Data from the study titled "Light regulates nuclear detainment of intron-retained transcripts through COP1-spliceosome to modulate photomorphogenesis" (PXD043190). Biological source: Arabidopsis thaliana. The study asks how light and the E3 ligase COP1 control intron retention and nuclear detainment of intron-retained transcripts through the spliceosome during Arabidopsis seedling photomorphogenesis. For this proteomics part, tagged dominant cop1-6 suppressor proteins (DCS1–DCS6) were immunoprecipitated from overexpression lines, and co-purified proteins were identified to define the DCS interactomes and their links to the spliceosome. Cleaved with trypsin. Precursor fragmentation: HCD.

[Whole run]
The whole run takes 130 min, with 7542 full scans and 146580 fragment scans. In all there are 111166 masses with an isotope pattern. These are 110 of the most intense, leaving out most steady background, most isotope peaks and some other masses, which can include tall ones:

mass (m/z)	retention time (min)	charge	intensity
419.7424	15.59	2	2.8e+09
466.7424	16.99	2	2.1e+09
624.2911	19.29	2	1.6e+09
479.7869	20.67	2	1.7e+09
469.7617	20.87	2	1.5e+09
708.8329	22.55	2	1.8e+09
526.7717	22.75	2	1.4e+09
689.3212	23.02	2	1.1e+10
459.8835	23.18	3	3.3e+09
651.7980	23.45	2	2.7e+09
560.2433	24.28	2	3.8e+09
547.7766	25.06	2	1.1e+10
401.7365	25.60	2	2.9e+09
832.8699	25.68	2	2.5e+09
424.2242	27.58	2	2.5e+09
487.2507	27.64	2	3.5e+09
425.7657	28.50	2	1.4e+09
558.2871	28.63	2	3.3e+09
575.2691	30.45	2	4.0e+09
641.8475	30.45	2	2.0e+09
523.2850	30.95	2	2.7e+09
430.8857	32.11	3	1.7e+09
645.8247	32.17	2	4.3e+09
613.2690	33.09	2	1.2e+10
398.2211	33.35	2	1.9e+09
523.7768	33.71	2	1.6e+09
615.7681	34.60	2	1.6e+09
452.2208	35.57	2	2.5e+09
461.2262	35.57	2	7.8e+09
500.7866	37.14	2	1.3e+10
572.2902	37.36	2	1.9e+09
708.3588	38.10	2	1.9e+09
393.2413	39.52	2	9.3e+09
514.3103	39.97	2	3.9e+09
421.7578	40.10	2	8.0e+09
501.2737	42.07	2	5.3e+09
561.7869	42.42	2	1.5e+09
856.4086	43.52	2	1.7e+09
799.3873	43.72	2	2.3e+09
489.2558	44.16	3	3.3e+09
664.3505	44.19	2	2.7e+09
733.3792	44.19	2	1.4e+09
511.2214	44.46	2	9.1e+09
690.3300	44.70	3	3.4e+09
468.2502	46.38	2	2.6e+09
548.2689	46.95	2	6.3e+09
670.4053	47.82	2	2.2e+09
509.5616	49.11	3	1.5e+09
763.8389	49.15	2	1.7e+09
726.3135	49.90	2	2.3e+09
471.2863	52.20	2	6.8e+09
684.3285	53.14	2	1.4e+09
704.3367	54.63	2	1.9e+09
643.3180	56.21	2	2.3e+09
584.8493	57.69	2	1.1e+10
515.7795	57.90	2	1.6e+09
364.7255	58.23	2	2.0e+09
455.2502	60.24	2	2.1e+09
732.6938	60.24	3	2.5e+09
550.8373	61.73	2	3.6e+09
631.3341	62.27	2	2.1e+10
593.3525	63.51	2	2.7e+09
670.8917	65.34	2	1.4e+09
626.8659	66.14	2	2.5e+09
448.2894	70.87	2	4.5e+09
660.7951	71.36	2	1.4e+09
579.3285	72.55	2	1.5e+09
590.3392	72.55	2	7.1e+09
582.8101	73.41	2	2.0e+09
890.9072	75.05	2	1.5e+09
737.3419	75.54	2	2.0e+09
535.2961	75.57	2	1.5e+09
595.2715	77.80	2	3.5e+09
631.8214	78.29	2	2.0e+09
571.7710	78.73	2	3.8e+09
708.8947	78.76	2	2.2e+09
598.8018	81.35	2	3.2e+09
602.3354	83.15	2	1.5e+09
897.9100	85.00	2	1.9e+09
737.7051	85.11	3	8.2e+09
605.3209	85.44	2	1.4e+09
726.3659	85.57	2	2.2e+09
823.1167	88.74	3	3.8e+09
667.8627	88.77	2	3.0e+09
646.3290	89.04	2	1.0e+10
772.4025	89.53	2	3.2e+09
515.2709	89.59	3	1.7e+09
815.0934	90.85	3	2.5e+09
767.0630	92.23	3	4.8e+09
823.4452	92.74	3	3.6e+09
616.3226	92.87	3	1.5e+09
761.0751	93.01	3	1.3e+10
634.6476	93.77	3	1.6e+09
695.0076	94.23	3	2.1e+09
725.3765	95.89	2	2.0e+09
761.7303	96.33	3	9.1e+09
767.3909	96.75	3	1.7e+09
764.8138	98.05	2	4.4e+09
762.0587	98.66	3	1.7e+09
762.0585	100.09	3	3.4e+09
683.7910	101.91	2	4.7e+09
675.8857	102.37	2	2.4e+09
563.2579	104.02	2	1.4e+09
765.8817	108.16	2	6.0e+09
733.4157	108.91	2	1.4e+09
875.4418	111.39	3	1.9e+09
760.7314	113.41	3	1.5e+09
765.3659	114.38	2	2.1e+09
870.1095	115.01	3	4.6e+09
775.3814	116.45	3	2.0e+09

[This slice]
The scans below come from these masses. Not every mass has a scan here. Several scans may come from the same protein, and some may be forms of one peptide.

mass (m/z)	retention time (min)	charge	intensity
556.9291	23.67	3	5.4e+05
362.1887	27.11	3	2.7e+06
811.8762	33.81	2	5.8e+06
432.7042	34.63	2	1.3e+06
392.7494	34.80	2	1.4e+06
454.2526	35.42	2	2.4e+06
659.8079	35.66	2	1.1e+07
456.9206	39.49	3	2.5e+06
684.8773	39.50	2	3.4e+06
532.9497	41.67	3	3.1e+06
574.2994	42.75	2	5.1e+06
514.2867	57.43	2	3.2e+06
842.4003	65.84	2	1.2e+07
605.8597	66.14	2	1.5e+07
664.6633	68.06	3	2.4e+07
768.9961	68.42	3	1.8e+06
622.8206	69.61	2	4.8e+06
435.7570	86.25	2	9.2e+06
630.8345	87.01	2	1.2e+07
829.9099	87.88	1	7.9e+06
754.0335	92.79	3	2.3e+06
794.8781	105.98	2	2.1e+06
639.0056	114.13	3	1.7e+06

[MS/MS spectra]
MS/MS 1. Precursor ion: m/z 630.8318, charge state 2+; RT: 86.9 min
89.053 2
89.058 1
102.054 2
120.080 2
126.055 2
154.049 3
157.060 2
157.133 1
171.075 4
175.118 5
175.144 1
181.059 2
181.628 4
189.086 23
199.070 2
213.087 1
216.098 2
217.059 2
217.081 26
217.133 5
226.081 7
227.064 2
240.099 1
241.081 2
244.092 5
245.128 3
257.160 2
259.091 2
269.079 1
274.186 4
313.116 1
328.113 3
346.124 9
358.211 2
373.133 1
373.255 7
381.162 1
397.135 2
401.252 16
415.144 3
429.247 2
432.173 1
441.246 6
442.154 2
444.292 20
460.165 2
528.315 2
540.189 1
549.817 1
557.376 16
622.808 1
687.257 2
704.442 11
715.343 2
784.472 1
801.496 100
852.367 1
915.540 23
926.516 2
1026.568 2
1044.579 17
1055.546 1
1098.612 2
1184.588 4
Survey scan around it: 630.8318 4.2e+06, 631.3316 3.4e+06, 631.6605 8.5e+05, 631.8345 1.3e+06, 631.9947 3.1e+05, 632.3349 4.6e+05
Suggested sequence: SEENPFLAVVR [almost certain]
What each peak is: E immonium (102.054); F immonium (120.080); y1 (175.118); a2 (189.086); b2-18 (199.070); EN-28 internal (216.098); b2 (217.081); PF-28 internal (217.133); EN-18 internal (226.081); EE-18 internal (241.081); EN internal (244.092); PF internal (245.128); y2-17 (257.160); EE internal (259.091); y2 (274.186); b3-18 (328.113); b3 (346.124); PFL internal (358.211); EEN internal (373.133); y3 (373.255); y7(2+) (401.252); PFLA internal (429.247); a4 (432.173); b4-18 (442.154); y4 (444.292); b4 (460.165); PFLAV internal (528.315); b5-17 (540.189); y5 (557.376); b6-17 (687.257); y6 (704.442); y7-17 (784.472); y7 (801.496); y8 (915.540); y9-18 (1026.568); y9 (1044.579)

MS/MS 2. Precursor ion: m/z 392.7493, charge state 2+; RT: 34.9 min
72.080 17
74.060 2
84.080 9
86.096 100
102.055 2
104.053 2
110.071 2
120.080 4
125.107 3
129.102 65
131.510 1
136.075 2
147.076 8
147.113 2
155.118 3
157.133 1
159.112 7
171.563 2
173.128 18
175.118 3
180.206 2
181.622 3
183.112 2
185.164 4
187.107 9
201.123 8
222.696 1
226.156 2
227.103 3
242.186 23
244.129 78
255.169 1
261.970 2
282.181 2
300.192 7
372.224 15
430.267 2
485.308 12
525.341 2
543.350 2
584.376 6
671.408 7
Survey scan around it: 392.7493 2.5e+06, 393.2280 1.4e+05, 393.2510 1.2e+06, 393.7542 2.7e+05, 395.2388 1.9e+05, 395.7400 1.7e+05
Suggested sequence: LSVLKPQ [almost certain]
What each peak is: V immonium (72.080); K-17 immonium (84.080); L/I immonium (86.096); y1 (147.076); SV-28 internal (159.112); a2 (173.128); b2-18 (183.112); SV internal (187.107); b2 (201.123); KP internal (226.156); y2-17 (227.103); LK internal (242.186); y2 (244.129); b3-18 (282.181); b3 (300.192); y3 (372.224); y4 (485.308); y5 (584.376); y6 (671.408)

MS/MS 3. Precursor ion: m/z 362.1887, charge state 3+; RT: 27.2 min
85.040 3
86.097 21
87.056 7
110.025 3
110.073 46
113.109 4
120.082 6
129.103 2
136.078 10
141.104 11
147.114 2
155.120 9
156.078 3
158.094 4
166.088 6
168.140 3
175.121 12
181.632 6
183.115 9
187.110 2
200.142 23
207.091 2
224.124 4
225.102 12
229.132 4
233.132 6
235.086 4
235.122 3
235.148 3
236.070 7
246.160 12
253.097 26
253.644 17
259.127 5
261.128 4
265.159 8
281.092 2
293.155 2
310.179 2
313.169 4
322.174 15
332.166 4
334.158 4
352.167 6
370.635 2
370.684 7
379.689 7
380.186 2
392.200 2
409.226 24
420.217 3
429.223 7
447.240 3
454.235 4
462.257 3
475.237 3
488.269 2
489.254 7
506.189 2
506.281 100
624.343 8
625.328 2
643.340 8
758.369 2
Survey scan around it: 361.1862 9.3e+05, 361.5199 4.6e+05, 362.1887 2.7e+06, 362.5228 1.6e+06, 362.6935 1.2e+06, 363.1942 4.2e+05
Suggested sequence: NLVDHPYAR [almost certain]
What each peak is: L/I immonium (86.097); a1 (87.056); H immonium (110.073); Y immonium (136.078); y1-17 (158.094); y1 (175.121); a2 (200.142); DH-28 internal (225.102); y2-17 (229.132); PY-28 internal (233.132); HP internal (235.122); y2 (246.160); DH internal (253.097); y4(2+) (253.644); PY internal (261.128); b3-17 (310.179); y5(2+) (322.174); PYA internal (332.166); VDH internal (352.167); y6-18(2+) (370.684); y6(2+) (379.689); y3-17 (392.200); y3 (409.226); y7-18(2+) (420.217); y7(2+) (429.223); y4-18 (488.269); y4-17 (489.254); y4 (506.281); y5 (643.340); y6 (758.369)

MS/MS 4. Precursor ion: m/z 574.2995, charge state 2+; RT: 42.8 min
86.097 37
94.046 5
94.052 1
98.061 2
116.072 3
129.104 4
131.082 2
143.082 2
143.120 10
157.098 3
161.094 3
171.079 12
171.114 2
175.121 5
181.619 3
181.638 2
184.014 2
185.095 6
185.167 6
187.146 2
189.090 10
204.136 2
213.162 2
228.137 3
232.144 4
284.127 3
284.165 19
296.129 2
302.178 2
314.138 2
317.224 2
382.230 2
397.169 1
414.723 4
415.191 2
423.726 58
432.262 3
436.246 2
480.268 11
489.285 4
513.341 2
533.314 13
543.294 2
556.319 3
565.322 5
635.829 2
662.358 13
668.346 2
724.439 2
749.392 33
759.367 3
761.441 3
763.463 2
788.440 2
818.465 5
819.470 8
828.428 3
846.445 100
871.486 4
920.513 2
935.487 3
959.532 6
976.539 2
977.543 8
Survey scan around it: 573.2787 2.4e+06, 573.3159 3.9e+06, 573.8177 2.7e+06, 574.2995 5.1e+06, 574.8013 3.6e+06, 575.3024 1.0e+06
Suggested sequence: STLPSETSLGR [almost certain]
What each peak is: L/I immonium (86.097); LG-28 internal (143.120); PS-28 internal (157.098); a2 (161.094); b2-18 (171.079); LG internal (171.114); y1 (175.121); PS internal (185.095); b2 (189.090); y2 (232.144); b3-18 (284.165); PSE-18 internal (296.129); b3 (302.178); PSE internal (314.138); y8-18(2+) (414.723); PSET internal (415.191); y8(2+) (423.726); y4 (432.262); y9(2+) (480.268); y5 (533.314); y6 (662.358); y7 (749.392); y8-18 (828.428); y8 (846.445); y9 (959.532)

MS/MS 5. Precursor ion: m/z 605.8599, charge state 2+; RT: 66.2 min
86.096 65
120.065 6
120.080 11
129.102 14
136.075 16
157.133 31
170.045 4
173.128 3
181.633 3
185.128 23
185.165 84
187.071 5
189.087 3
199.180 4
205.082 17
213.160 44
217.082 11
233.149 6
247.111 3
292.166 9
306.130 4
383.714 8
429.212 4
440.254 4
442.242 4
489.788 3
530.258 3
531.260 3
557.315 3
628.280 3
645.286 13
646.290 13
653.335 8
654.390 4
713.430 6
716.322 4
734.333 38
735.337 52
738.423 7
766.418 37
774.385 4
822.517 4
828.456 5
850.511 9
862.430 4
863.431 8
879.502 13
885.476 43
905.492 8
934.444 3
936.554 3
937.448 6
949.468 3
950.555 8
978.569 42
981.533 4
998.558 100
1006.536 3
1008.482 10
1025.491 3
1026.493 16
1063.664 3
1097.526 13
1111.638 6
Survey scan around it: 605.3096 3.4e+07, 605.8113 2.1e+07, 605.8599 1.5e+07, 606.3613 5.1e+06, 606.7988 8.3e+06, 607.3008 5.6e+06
Suggested sequence: VILGDRPVQIT [almost certain]
What each peak is: L/I immonium (86.096); y1 (120.065); a2 (185.165); b2 (213.160); y2 (233.149); LGDR internal (442.242); b9(2+) (489.788); b6 (654.390); y6 (713.430); a8 (822.517); y7 (828.456); b8 (850.511); y8 (885.476); b9 (978.569); y9-17 (981.533); y9 (998.558); y10 (1111.638)

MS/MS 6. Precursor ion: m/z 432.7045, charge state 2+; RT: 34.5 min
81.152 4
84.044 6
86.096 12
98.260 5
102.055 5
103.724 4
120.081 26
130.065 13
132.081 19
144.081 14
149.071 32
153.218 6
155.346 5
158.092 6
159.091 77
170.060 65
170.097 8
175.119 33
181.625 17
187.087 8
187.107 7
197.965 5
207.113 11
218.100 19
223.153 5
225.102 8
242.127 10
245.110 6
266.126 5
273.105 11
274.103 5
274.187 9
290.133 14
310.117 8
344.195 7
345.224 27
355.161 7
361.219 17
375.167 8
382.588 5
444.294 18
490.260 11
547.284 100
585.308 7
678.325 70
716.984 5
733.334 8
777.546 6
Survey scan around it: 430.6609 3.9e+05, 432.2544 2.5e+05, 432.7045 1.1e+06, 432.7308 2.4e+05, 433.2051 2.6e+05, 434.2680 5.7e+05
Suggested sequence: WMGESVR [almost certain]
What each peak is: E-18 immonium (84.044); E immonium (102.055); y1-17 (158.092); W immonium (159.091); y1 (175.119); SV internal (187.107); GES internal (274.103); y2 (274.187); a2 (290.133); y3-17 (344.195); y3 (361.219); y4 (490.260); y5 (547.284); y6 (678.325)

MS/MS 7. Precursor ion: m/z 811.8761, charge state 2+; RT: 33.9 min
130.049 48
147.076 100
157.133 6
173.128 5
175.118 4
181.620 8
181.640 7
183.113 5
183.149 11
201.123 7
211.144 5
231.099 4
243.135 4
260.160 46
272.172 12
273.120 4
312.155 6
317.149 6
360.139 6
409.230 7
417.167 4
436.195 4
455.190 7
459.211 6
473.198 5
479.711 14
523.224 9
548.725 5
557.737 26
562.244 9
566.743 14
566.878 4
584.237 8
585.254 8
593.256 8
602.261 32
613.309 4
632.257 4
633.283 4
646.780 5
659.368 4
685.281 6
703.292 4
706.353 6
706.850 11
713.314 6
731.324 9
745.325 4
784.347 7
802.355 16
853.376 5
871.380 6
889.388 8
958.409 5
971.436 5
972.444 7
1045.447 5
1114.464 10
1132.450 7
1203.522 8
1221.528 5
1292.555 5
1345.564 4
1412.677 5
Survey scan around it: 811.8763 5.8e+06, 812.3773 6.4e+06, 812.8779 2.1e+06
Suggested sequence: VTEEGSQASSSSAAAIQ [almost certain]
What each peak is: y1-17 (130.049); y1 (147.076); a2 (173.128); b2-18 (183.113); b2 (201.123); TE internal (231.099); y2-17 (243.135); y2 (260.160); GSQ internal (273.120); b3-18 (312.155); TEE internal (360.139); b4 (459.211); b6-18 (585.254); b7-18 (713.314); b7 (731.324); b8-18 (784.347); b8 (802.355); b9-18 (871.380); b9 (889.388); b10-18 (958.409); b11-18 (1045.447); b13-18 (1203.522); b13 (1221.528); b14 (1292.555)

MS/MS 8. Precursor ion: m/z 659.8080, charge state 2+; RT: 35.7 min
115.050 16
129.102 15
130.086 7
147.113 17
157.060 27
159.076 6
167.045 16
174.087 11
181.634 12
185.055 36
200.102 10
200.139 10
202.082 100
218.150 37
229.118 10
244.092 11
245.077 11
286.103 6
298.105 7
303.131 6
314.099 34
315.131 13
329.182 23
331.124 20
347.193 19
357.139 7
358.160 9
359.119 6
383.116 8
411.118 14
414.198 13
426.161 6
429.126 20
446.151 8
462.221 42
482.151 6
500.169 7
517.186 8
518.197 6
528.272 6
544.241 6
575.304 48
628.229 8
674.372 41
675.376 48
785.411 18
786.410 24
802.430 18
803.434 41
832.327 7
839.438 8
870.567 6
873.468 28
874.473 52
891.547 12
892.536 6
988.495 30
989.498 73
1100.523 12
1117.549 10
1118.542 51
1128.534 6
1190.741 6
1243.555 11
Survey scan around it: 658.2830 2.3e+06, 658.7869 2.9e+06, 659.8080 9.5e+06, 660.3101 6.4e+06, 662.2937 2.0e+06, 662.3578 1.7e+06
Suggested sequence: SNEDAQVLDEAK [almost certain]
What each peak is: y1-18 (129.102); y1-17 (130.086); y1 (147.113); a2 (174.087); b2-17 (185.055); AQ internal (200.102); y2-18 (200.139); b2 (202.082); y2 (218.150); LD internal (229.118); NE internal (244.092); ED internal (245.077); a3 (303.131); b3-17 (314.099); DAQ internal (315.131); y3-18 (329.182); b3 (331.124); y3 (347.193); LDE internal (358.160); NED internal (359.119); DAQV internal (414.198); b4-17 (429.126); b4 (446.151); y4 (462.221); b5 (517.186); y5 (575.304); y6 (674.372); y7-17 (785.411); y7 (802.430); y8 (873.468); y9 (988.495)

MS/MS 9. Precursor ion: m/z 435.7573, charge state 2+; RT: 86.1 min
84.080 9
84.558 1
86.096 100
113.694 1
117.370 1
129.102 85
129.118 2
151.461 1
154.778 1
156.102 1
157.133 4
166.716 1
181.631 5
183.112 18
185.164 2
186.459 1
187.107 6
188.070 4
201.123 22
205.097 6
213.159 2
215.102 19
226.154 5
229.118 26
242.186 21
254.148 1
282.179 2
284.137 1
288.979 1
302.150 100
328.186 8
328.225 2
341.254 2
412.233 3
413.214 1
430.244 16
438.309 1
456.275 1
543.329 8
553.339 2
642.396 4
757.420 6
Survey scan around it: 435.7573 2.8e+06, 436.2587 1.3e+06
Suggested sequence: LDVLKPW [almost certain]
What each peak is: K-17 immonium (84.080); L/I immonium (86.096); VL-28 internal (185.164); DV-28 internal (187.107); a2 (201.123); y1 (205.097); VL internal (213.159); DV internal (215.102); KP internal (226.154); b2 (229.118); LK internal (242.186); y2-18 (284.137); y2 (302.150); b3 (328.186); VLK internal (341.254); y3-18 (412.233); y3-17 (413.214); y3 (430.244); VLKP internal (438.309); y4 (543.329); y5 (642.396); y6 (757.420)

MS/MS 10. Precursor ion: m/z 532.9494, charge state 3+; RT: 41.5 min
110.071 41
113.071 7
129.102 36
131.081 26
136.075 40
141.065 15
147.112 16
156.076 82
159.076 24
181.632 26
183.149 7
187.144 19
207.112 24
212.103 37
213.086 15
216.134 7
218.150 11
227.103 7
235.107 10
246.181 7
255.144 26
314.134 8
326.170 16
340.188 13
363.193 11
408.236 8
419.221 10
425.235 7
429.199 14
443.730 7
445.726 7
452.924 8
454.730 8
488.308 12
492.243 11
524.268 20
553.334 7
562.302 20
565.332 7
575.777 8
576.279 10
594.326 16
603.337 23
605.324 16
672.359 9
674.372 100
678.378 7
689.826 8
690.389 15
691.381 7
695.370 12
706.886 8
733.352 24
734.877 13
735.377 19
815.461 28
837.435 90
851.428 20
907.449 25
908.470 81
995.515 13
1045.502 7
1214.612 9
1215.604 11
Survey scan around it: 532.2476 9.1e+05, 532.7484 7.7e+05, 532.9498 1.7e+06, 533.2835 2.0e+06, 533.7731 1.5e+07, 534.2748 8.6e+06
Suggested sequence: KPVEVHPDTPLEVH [almost certain]
What each peak is: H immonium (110.071); y1 (156.076); y2 (255.144); b5 (553.334); y5 (594.326); b6 (690.389); y6 (695.370); y13(2+) (734.877); y13(2+)+i (735.377); y8 (907.449)

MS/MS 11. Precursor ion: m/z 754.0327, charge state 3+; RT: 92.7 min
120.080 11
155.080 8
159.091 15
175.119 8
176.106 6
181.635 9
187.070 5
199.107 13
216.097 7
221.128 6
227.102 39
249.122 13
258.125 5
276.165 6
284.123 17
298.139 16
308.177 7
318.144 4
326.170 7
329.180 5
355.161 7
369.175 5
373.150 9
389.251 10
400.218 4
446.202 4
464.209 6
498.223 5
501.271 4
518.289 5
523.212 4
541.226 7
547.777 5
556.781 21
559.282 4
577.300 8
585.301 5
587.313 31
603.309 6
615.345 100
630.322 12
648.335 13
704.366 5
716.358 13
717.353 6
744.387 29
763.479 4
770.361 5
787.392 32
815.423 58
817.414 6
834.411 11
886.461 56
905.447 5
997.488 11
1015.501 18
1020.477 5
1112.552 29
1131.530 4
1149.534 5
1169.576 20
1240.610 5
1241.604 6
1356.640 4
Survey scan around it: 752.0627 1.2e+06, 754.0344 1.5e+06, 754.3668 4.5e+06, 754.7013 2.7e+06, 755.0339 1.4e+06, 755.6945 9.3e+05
Suggested sequence: FTSQLAWADAGPEAAEPEITR [almost certain]
What each peak is: F immonium (120.080); GP internal (155.080); W immonium (159.091); y1 (175.119); AD internal (187.070); PE-28 internal (199.107); SQ internal (216.097); a2 (221.128); PE internal (227.102); b2 (249.122); AW internal (258.125); y2 (276.165); GPE internal (284.123); PEA internal (298.139); y5(2+) (308.177); b3-18 (318.144); SQL internal (329.180); AGPE internal (355.161); PEAA internal (369.175); WAD internal (373.150); y3 (389.251); SQLA internal (400.218); b4-18 (446.202); b4 (464.209); y4-17 (501.271); y4 (518.289); y10-18(2+) (547.777); y10(2+) (556.781); b5-18 (559.282); b5 (577.300); y5 (615.345); b6-18 (630.322); b6 (648.335); y6 (744.387); y7 (815.423); b7 (834.411); y8 (886.461); b8 (905.447); y9-18 (997.488); y9 (1015.501); b9 (1020.477); y10 (1112.552); y11 (1169.576); y12 (1240.610); y12+i (1241.604)

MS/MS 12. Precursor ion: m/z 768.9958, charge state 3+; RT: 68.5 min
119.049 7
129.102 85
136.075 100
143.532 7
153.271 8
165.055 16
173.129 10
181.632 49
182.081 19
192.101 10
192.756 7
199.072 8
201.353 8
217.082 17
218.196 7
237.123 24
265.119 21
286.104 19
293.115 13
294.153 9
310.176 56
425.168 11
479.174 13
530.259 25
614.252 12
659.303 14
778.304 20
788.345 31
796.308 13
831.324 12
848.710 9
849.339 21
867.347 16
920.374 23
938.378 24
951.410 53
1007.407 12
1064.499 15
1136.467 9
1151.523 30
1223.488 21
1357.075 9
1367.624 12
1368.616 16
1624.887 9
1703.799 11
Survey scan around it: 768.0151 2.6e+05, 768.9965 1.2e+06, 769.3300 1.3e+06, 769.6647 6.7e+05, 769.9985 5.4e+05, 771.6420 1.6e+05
Suggested sequence: YTGGASGDSAASESLYEEGYKY [almost certain]
What each peak is: Y immonium (136.075); y1 (182.081); SE-18 internal (199.072); SE internal (217.082); y3(2+) (237.123); b2 (265.119); YE internal (293.115); y2 (310.176); YEEG internal (479.174); y4 (530.259); y5 (659.303); b9-18 (778.304); y6 (788.345); b9 (796.308); b10-18 (849.339); b10 (867.347); b11-18 (920.374); b11 (938.378); y7 (951.410); b12-18 (1007.407); y8 (1064.499); y9 (1151.523); b14-18 (1223.488)

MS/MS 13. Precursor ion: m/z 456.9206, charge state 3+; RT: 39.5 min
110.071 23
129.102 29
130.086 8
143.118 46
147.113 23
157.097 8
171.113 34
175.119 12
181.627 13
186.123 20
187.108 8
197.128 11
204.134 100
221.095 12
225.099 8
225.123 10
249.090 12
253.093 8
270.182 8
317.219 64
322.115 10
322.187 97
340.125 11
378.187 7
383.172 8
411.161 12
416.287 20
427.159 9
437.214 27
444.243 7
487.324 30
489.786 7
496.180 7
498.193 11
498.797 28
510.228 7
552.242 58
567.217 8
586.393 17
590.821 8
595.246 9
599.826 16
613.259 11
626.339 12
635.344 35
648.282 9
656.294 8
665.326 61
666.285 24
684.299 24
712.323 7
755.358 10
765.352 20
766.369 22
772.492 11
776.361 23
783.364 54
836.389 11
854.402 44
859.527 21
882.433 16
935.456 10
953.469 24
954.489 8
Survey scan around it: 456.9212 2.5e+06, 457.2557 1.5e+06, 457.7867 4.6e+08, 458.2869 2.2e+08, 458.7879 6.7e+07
Suggested sequence: VASDHSSVVAVIGK [almost certain]
What each peak is: H immonium (110.071); y1-18 (129.102); y1-17 (130.086); a2 (143.118); y1 (147.113); b2 (171.113); y2-18 (186.123); y2-17 (187.108); y2 (204.134); HS internal (225.099); DH internal (253.093); VVA internal (270.182); y3 (317.219); SDH-18 internal (322.115); SDH internal (340.125); ASDH internal (411.161); y4 (416.287); SDHS internal (427.159); y5 (487.324); y10-18(2+) (489.786); y10(2+) (498.797); b5 (510.228); y6 (586.393); y12-18(2+) (590.821); y12(2+) (599.826); y13-18(2+) (626.339); y13(2+) (635.344); b7-18 (666.285); b7 (684.299); b8-18 (765.352); y8 (772.492); b8 (783.364); y9 (859.527); b9 (882.433); b10-18 (935.456); b10 (953.469)

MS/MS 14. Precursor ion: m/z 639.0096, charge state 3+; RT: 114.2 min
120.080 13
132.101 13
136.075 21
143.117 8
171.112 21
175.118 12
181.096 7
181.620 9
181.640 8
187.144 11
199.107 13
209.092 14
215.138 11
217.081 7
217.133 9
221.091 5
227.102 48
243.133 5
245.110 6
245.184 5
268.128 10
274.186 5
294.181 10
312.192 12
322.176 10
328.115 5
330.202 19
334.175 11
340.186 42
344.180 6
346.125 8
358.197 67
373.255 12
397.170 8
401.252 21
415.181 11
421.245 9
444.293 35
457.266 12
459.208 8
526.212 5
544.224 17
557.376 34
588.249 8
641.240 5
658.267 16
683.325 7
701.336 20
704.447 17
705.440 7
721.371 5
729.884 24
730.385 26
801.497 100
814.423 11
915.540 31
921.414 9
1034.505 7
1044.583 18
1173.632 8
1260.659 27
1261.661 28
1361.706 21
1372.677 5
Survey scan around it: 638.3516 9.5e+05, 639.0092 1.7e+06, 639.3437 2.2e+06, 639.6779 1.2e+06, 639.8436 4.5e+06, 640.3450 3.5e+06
Relative to scan 1, the neutral mass is about 654.36 Da heavier. Shared peaks include that scan's y3, y4, y5, y6, y7, y7(2+), y8 and y9.
Suggested sequence: (+42.01)-TTIVPTSEENPFLAVVR [almost certain]
What each peak is: F immonium (120.080); AV-28 internal (143.117); AV internal (171.112); y1 (175.118); PT-18 internal (181.096); TI-28 internal (187.144); PT internal (199.107); TI internal (215.138); SE internal (217.081); b2-18 (227.102); b2 (245.110); y2 (274.186); SEE-18 internal (328.115); a3 (330.202); b3-18 (340.186); SEE internal (346.125); b3 (358.197); y3 (373.255); y7(2+) (401.252); PTSE internal (415.181); y4 (444.293); b4 (457.266); PTSEE internal (544.224); y5 (557.376); PTSEEN internal (658.267); y6 (704.447); y13-17(2+) (721.371); y13(2+) (729.884); y13(2+)+i (730.385); y7 (801.497); y8 (915.540); y9 (1044.583); y10 (1173.632); y11 (1260.659); y11+i (1261.661); y12 (1361.706)

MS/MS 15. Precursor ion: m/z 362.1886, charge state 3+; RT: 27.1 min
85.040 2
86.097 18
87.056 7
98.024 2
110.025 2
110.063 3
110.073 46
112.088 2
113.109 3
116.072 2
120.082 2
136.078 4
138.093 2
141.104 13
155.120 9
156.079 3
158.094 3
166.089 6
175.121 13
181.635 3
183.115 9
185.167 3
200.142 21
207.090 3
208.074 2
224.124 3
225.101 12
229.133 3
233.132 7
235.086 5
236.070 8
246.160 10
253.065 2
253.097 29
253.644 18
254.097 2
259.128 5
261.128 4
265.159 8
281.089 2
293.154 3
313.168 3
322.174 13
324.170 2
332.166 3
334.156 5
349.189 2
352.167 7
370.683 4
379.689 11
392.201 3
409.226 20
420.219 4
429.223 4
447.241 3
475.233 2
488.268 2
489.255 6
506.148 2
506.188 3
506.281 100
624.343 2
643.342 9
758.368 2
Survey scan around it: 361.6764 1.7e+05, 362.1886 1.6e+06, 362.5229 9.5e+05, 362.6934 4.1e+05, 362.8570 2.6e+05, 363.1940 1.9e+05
Same precursor as scan 3 and at about the same time. Shared peaks include that scan's y3, y4, y4(2+), y5, y5(2+), y6, y6(2+) and y7(2+).
Suggested sequence: NLVDHPYAR [almost certain]
What each peak is: L/I immonium (86.097); a1 (87.056); H immonium (110.073); R-17 immonium (112.088); Y immonium (136.078); y1-17 (158.094); y1 (175.121); a2 (200.142); DH-28 internal (225.101); y2-17 (229.133); PY-28 internal (233.132); y2 (246.160); DH internal (253.097); y4(2+) (253.644); PY internal (261.128); y5(2+) (322.174); PYA internal (332.166); VDH internal (352.167); y6-18(2+) (370.683); y6(2+) (379.689); y3-17 (392.201); y3 (409.226); y7-18(2+) (420.219); y7(2+) (429.223); y4-18 (488.268); y4-17 (489.255); y4 (506.281); y5 (643.342); y6 (758.368)

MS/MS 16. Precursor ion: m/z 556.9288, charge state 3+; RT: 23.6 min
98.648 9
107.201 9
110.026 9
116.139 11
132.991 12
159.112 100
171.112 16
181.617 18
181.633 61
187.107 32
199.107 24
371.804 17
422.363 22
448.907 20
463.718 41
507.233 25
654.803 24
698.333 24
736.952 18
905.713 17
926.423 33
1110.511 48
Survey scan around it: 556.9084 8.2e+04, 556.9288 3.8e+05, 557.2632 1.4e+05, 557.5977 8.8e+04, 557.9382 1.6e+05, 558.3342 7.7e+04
Suggested sequence: SVSSPTPSPMHNTNGR [highly likely]
What each peak is: a2 (159.112); PT-28 internal (171.112); b2 (187.107); PT internal (199.107); y8(2+) (463.718); y9(2+) (507.233); y12(2+) (654.803); y6 (698.333); y8 (926.423); y10 (1110.511)

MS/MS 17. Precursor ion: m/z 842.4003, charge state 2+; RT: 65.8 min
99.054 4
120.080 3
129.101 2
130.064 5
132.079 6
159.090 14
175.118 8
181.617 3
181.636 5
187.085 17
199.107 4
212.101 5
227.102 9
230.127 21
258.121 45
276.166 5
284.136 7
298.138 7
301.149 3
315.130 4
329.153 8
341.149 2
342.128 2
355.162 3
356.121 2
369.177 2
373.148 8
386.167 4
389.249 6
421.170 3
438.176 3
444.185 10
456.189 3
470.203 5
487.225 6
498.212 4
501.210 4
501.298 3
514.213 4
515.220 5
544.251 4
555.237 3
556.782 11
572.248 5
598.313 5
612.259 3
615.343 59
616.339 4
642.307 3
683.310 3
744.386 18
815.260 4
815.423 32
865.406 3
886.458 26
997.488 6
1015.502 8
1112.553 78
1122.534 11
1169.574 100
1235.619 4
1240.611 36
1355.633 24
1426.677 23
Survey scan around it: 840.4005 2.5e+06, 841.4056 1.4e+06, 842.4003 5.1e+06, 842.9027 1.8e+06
Against scan 11, this peptide measures about 576.29 Da lighter. Recurring here: that scan's y6, y7, y8, y9, y10, y10(2+), y11 and y12. Shifted by that mass: scan 11's b7 to 258.121 (b2 here), b9 to 444.185 (b4 here).
Suggested sequence: AWADAGPEAAEPEITR [almost certain]
What each peak is: W immonium (159.090); y1 (175.118); PE-28 internal (199.107); PE internal (227.102); a2 (230.127); b2 (258.121); y2 (276.166); PEA internal (298.138); ADAG internal (315.130); AGPE internal (355.162); PEAA internal (369.177); WAD internal (373.148); y3 (389.249); b4 (444.185); a5 (487.225); b5 (515.220); a6 (544.251); y10(2+) (556.782); b6 (572.248); y5-17 (598.313); y5 (615.343); y6 (744.386); y7 (815.423); y8 (886.458); y9-18 (997.488); y9 (1015.502); y10 (1112.553); y11 (1169.574); y12 (1240.611); y13 (1355.633); y14 (1426.677)

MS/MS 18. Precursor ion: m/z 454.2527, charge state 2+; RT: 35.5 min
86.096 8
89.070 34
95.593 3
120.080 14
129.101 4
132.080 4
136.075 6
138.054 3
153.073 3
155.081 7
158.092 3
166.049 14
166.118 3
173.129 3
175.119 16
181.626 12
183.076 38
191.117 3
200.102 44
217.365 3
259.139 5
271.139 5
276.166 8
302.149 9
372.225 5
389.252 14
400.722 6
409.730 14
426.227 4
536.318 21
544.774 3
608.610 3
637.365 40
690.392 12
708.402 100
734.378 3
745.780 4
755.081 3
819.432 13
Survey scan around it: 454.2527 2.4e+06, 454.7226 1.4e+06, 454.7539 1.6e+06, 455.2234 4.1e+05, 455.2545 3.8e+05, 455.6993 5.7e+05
Suggested sequence: AQATFLTR [almost certain]
What each peak is: L/I immonium (86.096); F immonium (120.080); y1-17 (158.092); y1 (175.119); b2-17 (183.076); b2 (200.102); y2-17 (259.139); b3 (271.139); y2 (276.166); y3-17 (372.225); y3 (389.252); y7-18(2+) (409.730); y4 (536.318); y5 (637.365); y6-18 (690.392); y6 (708.402); y7-17 (819.432)

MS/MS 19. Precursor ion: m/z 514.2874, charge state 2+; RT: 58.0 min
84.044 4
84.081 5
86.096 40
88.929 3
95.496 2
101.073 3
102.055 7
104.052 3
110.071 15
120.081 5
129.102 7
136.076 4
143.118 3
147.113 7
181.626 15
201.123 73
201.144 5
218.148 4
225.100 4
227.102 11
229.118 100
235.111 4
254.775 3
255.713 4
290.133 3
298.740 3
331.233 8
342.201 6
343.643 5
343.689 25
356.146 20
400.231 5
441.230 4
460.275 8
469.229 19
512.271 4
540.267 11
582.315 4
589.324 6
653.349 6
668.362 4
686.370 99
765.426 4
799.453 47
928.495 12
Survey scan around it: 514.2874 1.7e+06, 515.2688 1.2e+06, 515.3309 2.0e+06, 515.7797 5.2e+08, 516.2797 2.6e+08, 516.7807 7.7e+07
Suggested sequence: VELPEELAK [almost certain]
What each peak is: E-18 immonium (84.044); K-17 immonium (84.081); L/I immonium (86.096); E immonium (102.055); y1-18 (129.102); y1 (147.113); a2 (201.123); y2 (218.148); PE internal (227.102); b2 (229.118); y3 (331.233); b3 (342.201); y6(2+) (343.689); PEE internal (356.146); y7(2+) (400.231); y4 (460.275); ELPE internal (469.229); PEELA internal (540.267); y5 (589.324); y6-18 (668.362); y6 (686.370); y7 (799.453); y8 (928.495)

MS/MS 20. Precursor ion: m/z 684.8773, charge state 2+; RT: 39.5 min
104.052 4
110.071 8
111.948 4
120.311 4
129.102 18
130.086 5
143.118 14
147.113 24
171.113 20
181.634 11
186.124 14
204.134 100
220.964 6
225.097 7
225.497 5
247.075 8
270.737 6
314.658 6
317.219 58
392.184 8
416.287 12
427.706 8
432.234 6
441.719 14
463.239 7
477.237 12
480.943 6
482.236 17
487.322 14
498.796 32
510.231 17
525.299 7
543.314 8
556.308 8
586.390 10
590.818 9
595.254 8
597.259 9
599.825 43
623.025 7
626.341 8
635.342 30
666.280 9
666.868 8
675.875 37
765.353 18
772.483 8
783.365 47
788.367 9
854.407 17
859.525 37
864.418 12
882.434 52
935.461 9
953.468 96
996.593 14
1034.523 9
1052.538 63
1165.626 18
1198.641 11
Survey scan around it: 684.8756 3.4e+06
Same neutral mass as scan 13, in a different charge state and at about the same time. Shared peaks include scan 13's y3, y4, y5, y6, y9, y10(2+), y12(2+) and y13(2+).
Suggested sequence: VASDHSSVVAVIGK [almost certain]
What each peak is: H immonium (110.071); y1-18 (129.102); y1-17 (130.086); a2 (143.118); y1 (147.113); b2 (171.113); y2-18 (186.124); y2 (204.134); HS internal (225.097); y3 (317.219); b8(2+) (392.184); y4 (416.287); b9(2+) (441.719); b10(2+) (477.237); a5 (482.236); y5 (487.322); y10(2+) (498.796); b5 (510.231); y11(2+) (556.308); y6 (586.390); y12-18(2+) (590.818); b6 (597.259); y12(2+) (599.825); y13-18(2+) (626.341); y13(2+) (635.342); b7-18 (666.280); precursor-18(2+) (675.875); b8-18 (765.353); b8 (783.365); y9 (859.525); b9-18 (864.418); b9 (882.434); b10-18 (935.461); b10 (953.468); y10 (996.593); b11-18 (1034.523); b11 (1052.538); b12 (1165.626); y12 (1198.641)

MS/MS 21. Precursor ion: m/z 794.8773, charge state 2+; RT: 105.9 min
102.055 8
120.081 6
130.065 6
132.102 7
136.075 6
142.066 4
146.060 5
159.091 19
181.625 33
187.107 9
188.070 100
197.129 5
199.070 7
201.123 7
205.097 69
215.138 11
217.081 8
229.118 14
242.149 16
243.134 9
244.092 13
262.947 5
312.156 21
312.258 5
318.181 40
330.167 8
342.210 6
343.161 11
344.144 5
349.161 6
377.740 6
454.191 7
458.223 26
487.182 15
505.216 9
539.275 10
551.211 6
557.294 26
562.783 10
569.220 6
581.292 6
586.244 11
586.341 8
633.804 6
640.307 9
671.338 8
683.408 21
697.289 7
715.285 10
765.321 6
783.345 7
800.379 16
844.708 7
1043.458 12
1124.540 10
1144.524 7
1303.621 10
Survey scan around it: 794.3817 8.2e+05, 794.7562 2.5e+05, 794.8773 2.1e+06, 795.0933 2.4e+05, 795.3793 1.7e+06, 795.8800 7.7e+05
Suggested sequence: DTLQVNEQDVELW [almost certain]
What each peak is: E immonium (102.055); W immonium (159.091); b2-18 (199.070); y1 (205.097); b2 (217.081); b3-18 (312.156); y2 (318.181); b3 (330.167); VNE internal (343.161); DVE internal (344.144); b4 (458.223); b5-18 (539.275); b5 (557.294); b6 (671.338); b7-17 (783.345); b7 (800.379); b9 (1043.458)

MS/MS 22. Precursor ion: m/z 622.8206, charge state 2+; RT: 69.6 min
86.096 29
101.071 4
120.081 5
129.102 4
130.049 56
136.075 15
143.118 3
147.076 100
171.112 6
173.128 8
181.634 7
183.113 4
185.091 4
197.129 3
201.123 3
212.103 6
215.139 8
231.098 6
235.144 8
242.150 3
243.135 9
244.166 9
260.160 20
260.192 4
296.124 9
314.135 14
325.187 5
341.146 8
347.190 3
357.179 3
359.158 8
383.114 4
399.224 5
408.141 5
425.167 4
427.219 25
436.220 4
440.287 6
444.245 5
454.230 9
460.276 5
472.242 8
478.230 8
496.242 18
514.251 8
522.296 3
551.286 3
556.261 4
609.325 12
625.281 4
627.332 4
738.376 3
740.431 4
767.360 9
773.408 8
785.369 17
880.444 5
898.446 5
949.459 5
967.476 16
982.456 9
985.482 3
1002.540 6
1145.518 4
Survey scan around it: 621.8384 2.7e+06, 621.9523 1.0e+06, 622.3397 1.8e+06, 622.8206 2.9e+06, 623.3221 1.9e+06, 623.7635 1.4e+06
Suggested sequence: IGATEPSELSIQ [almost certain]
What each peak is: L/I immonium (86.096); Q immonium (101.071); y1-17 (130.049); a2 (143.118); y1 (147.076); b2 (171.112); LS-28 internal (173.128); LS-18 internal (183.113); PS internal (185.091); LS internal (201.123); TE internal (231.098); b3 (242.150); y2-17 (243.135); y2 (260.160); EPS-18 internal (296.124); EPS internal (314.135); b4-18 (325.187); y3 (347.190); GATE internal (359.158); PSEL internal (427.219); a5 (444.245); b5-18 (454.230); y4 (460.276); b5 (472.242); PSELS internal (514.251); b6-18 (551.286); PSELSI internal (627.332); b8-18 (767.360); y7 (773.408); b8 (785.369); b9-18 (880.444); b9 (898.446); b10-18 (967.476); b10 (985.482)

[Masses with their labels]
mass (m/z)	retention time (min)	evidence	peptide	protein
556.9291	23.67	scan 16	SVSSPTPSPMHNTNGR	PMRT15
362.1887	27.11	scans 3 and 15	NLVDHPYAR	F14P3.15
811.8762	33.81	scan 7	VTEEGSQASSSSAAAIQ	F14P3.15
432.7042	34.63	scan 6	WMGESVR	PMRT15
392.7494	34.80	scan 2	LSVLKPQ	TraB family protein (A0A178W1Q7)
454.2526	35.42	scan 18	AQATFLTR	FBA5
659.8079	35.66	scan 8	SNEDAQVLDEAK	F14P3.15
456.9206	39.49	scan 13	VASDHSSVVAVIGK	TraB family protein (A0A178W1Q7)
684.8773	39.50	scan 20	VASDHSSVVAVIGK	TraB family protein (A0A178W1Q7)
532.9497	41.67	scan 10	KPVEVHPDTPLEVH	PMRT15
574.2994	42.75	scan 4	STLPSETSLGR	PMRT15
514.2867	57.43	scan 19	VELPEELAK	TraB family protein (A0A178W1Q7)
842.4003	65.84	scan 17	AWADAGPEAAEPEITR	F14P3.15
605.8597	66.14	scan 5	VILGDRPVQIT	TraB family protein (A0A178W1Q7)
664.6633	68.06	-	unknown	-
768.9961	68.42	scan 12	YTGGASGDSAASESLYEEGYKY	FBA5
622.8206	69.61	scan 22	IGATEPSELSIQ	FBA5
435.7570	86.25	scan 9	LDVLKPW	FBA5 (or a close relative)
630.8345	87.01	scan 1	SEENPFLAVVR	F14P3.15
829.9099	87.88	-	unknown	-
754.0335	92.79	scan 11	FTSQLAWADAGPEAAEPEITR	F14P3.15
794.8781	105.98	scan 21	DTLQVNEQDVELW	F14P3.15
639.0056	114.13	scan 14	(+42.01)-TTIVPTSEENPFLAVVR	F14P3.15

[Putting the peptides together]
- Scans 1, 3, 7, 8, 11, 14, 15, 17 and 21: 8 peptides of Eukaryotic translation initiation factor 3 subunit M (F14P3.15, Q8W4A0). These scans cover residues 2-39, 127-135, 209-220, 322-334 and 396-412 of its 417 residues.
- Scans 2, 5, 13, 19 and 20: 4 peptides of TraB family protein (AXX17_At1g04680, A0A178W1Q7). These scans cover residues 85-93, 148-154, 212-222 and 301-314 of its 371 residues.
- Scans 4, 6, 10 and 16: 4 peptides of Protein arginine N-methyltransferase 1.5 (PMRT15, Q8GWT4). These scans cover residues 203-220, 593-606 and 621-636 of its 642 residues.
- Scans 9, 12, 18 and 22: 4 peptides of Fructose-bisphosphate aldolase 5, cytosolic (FBA5, O65581). These scans cover residues 149-160, 284-290, 318-325 and 337-358 of its 358 residues. 1 of the peptides could also come from a close relative.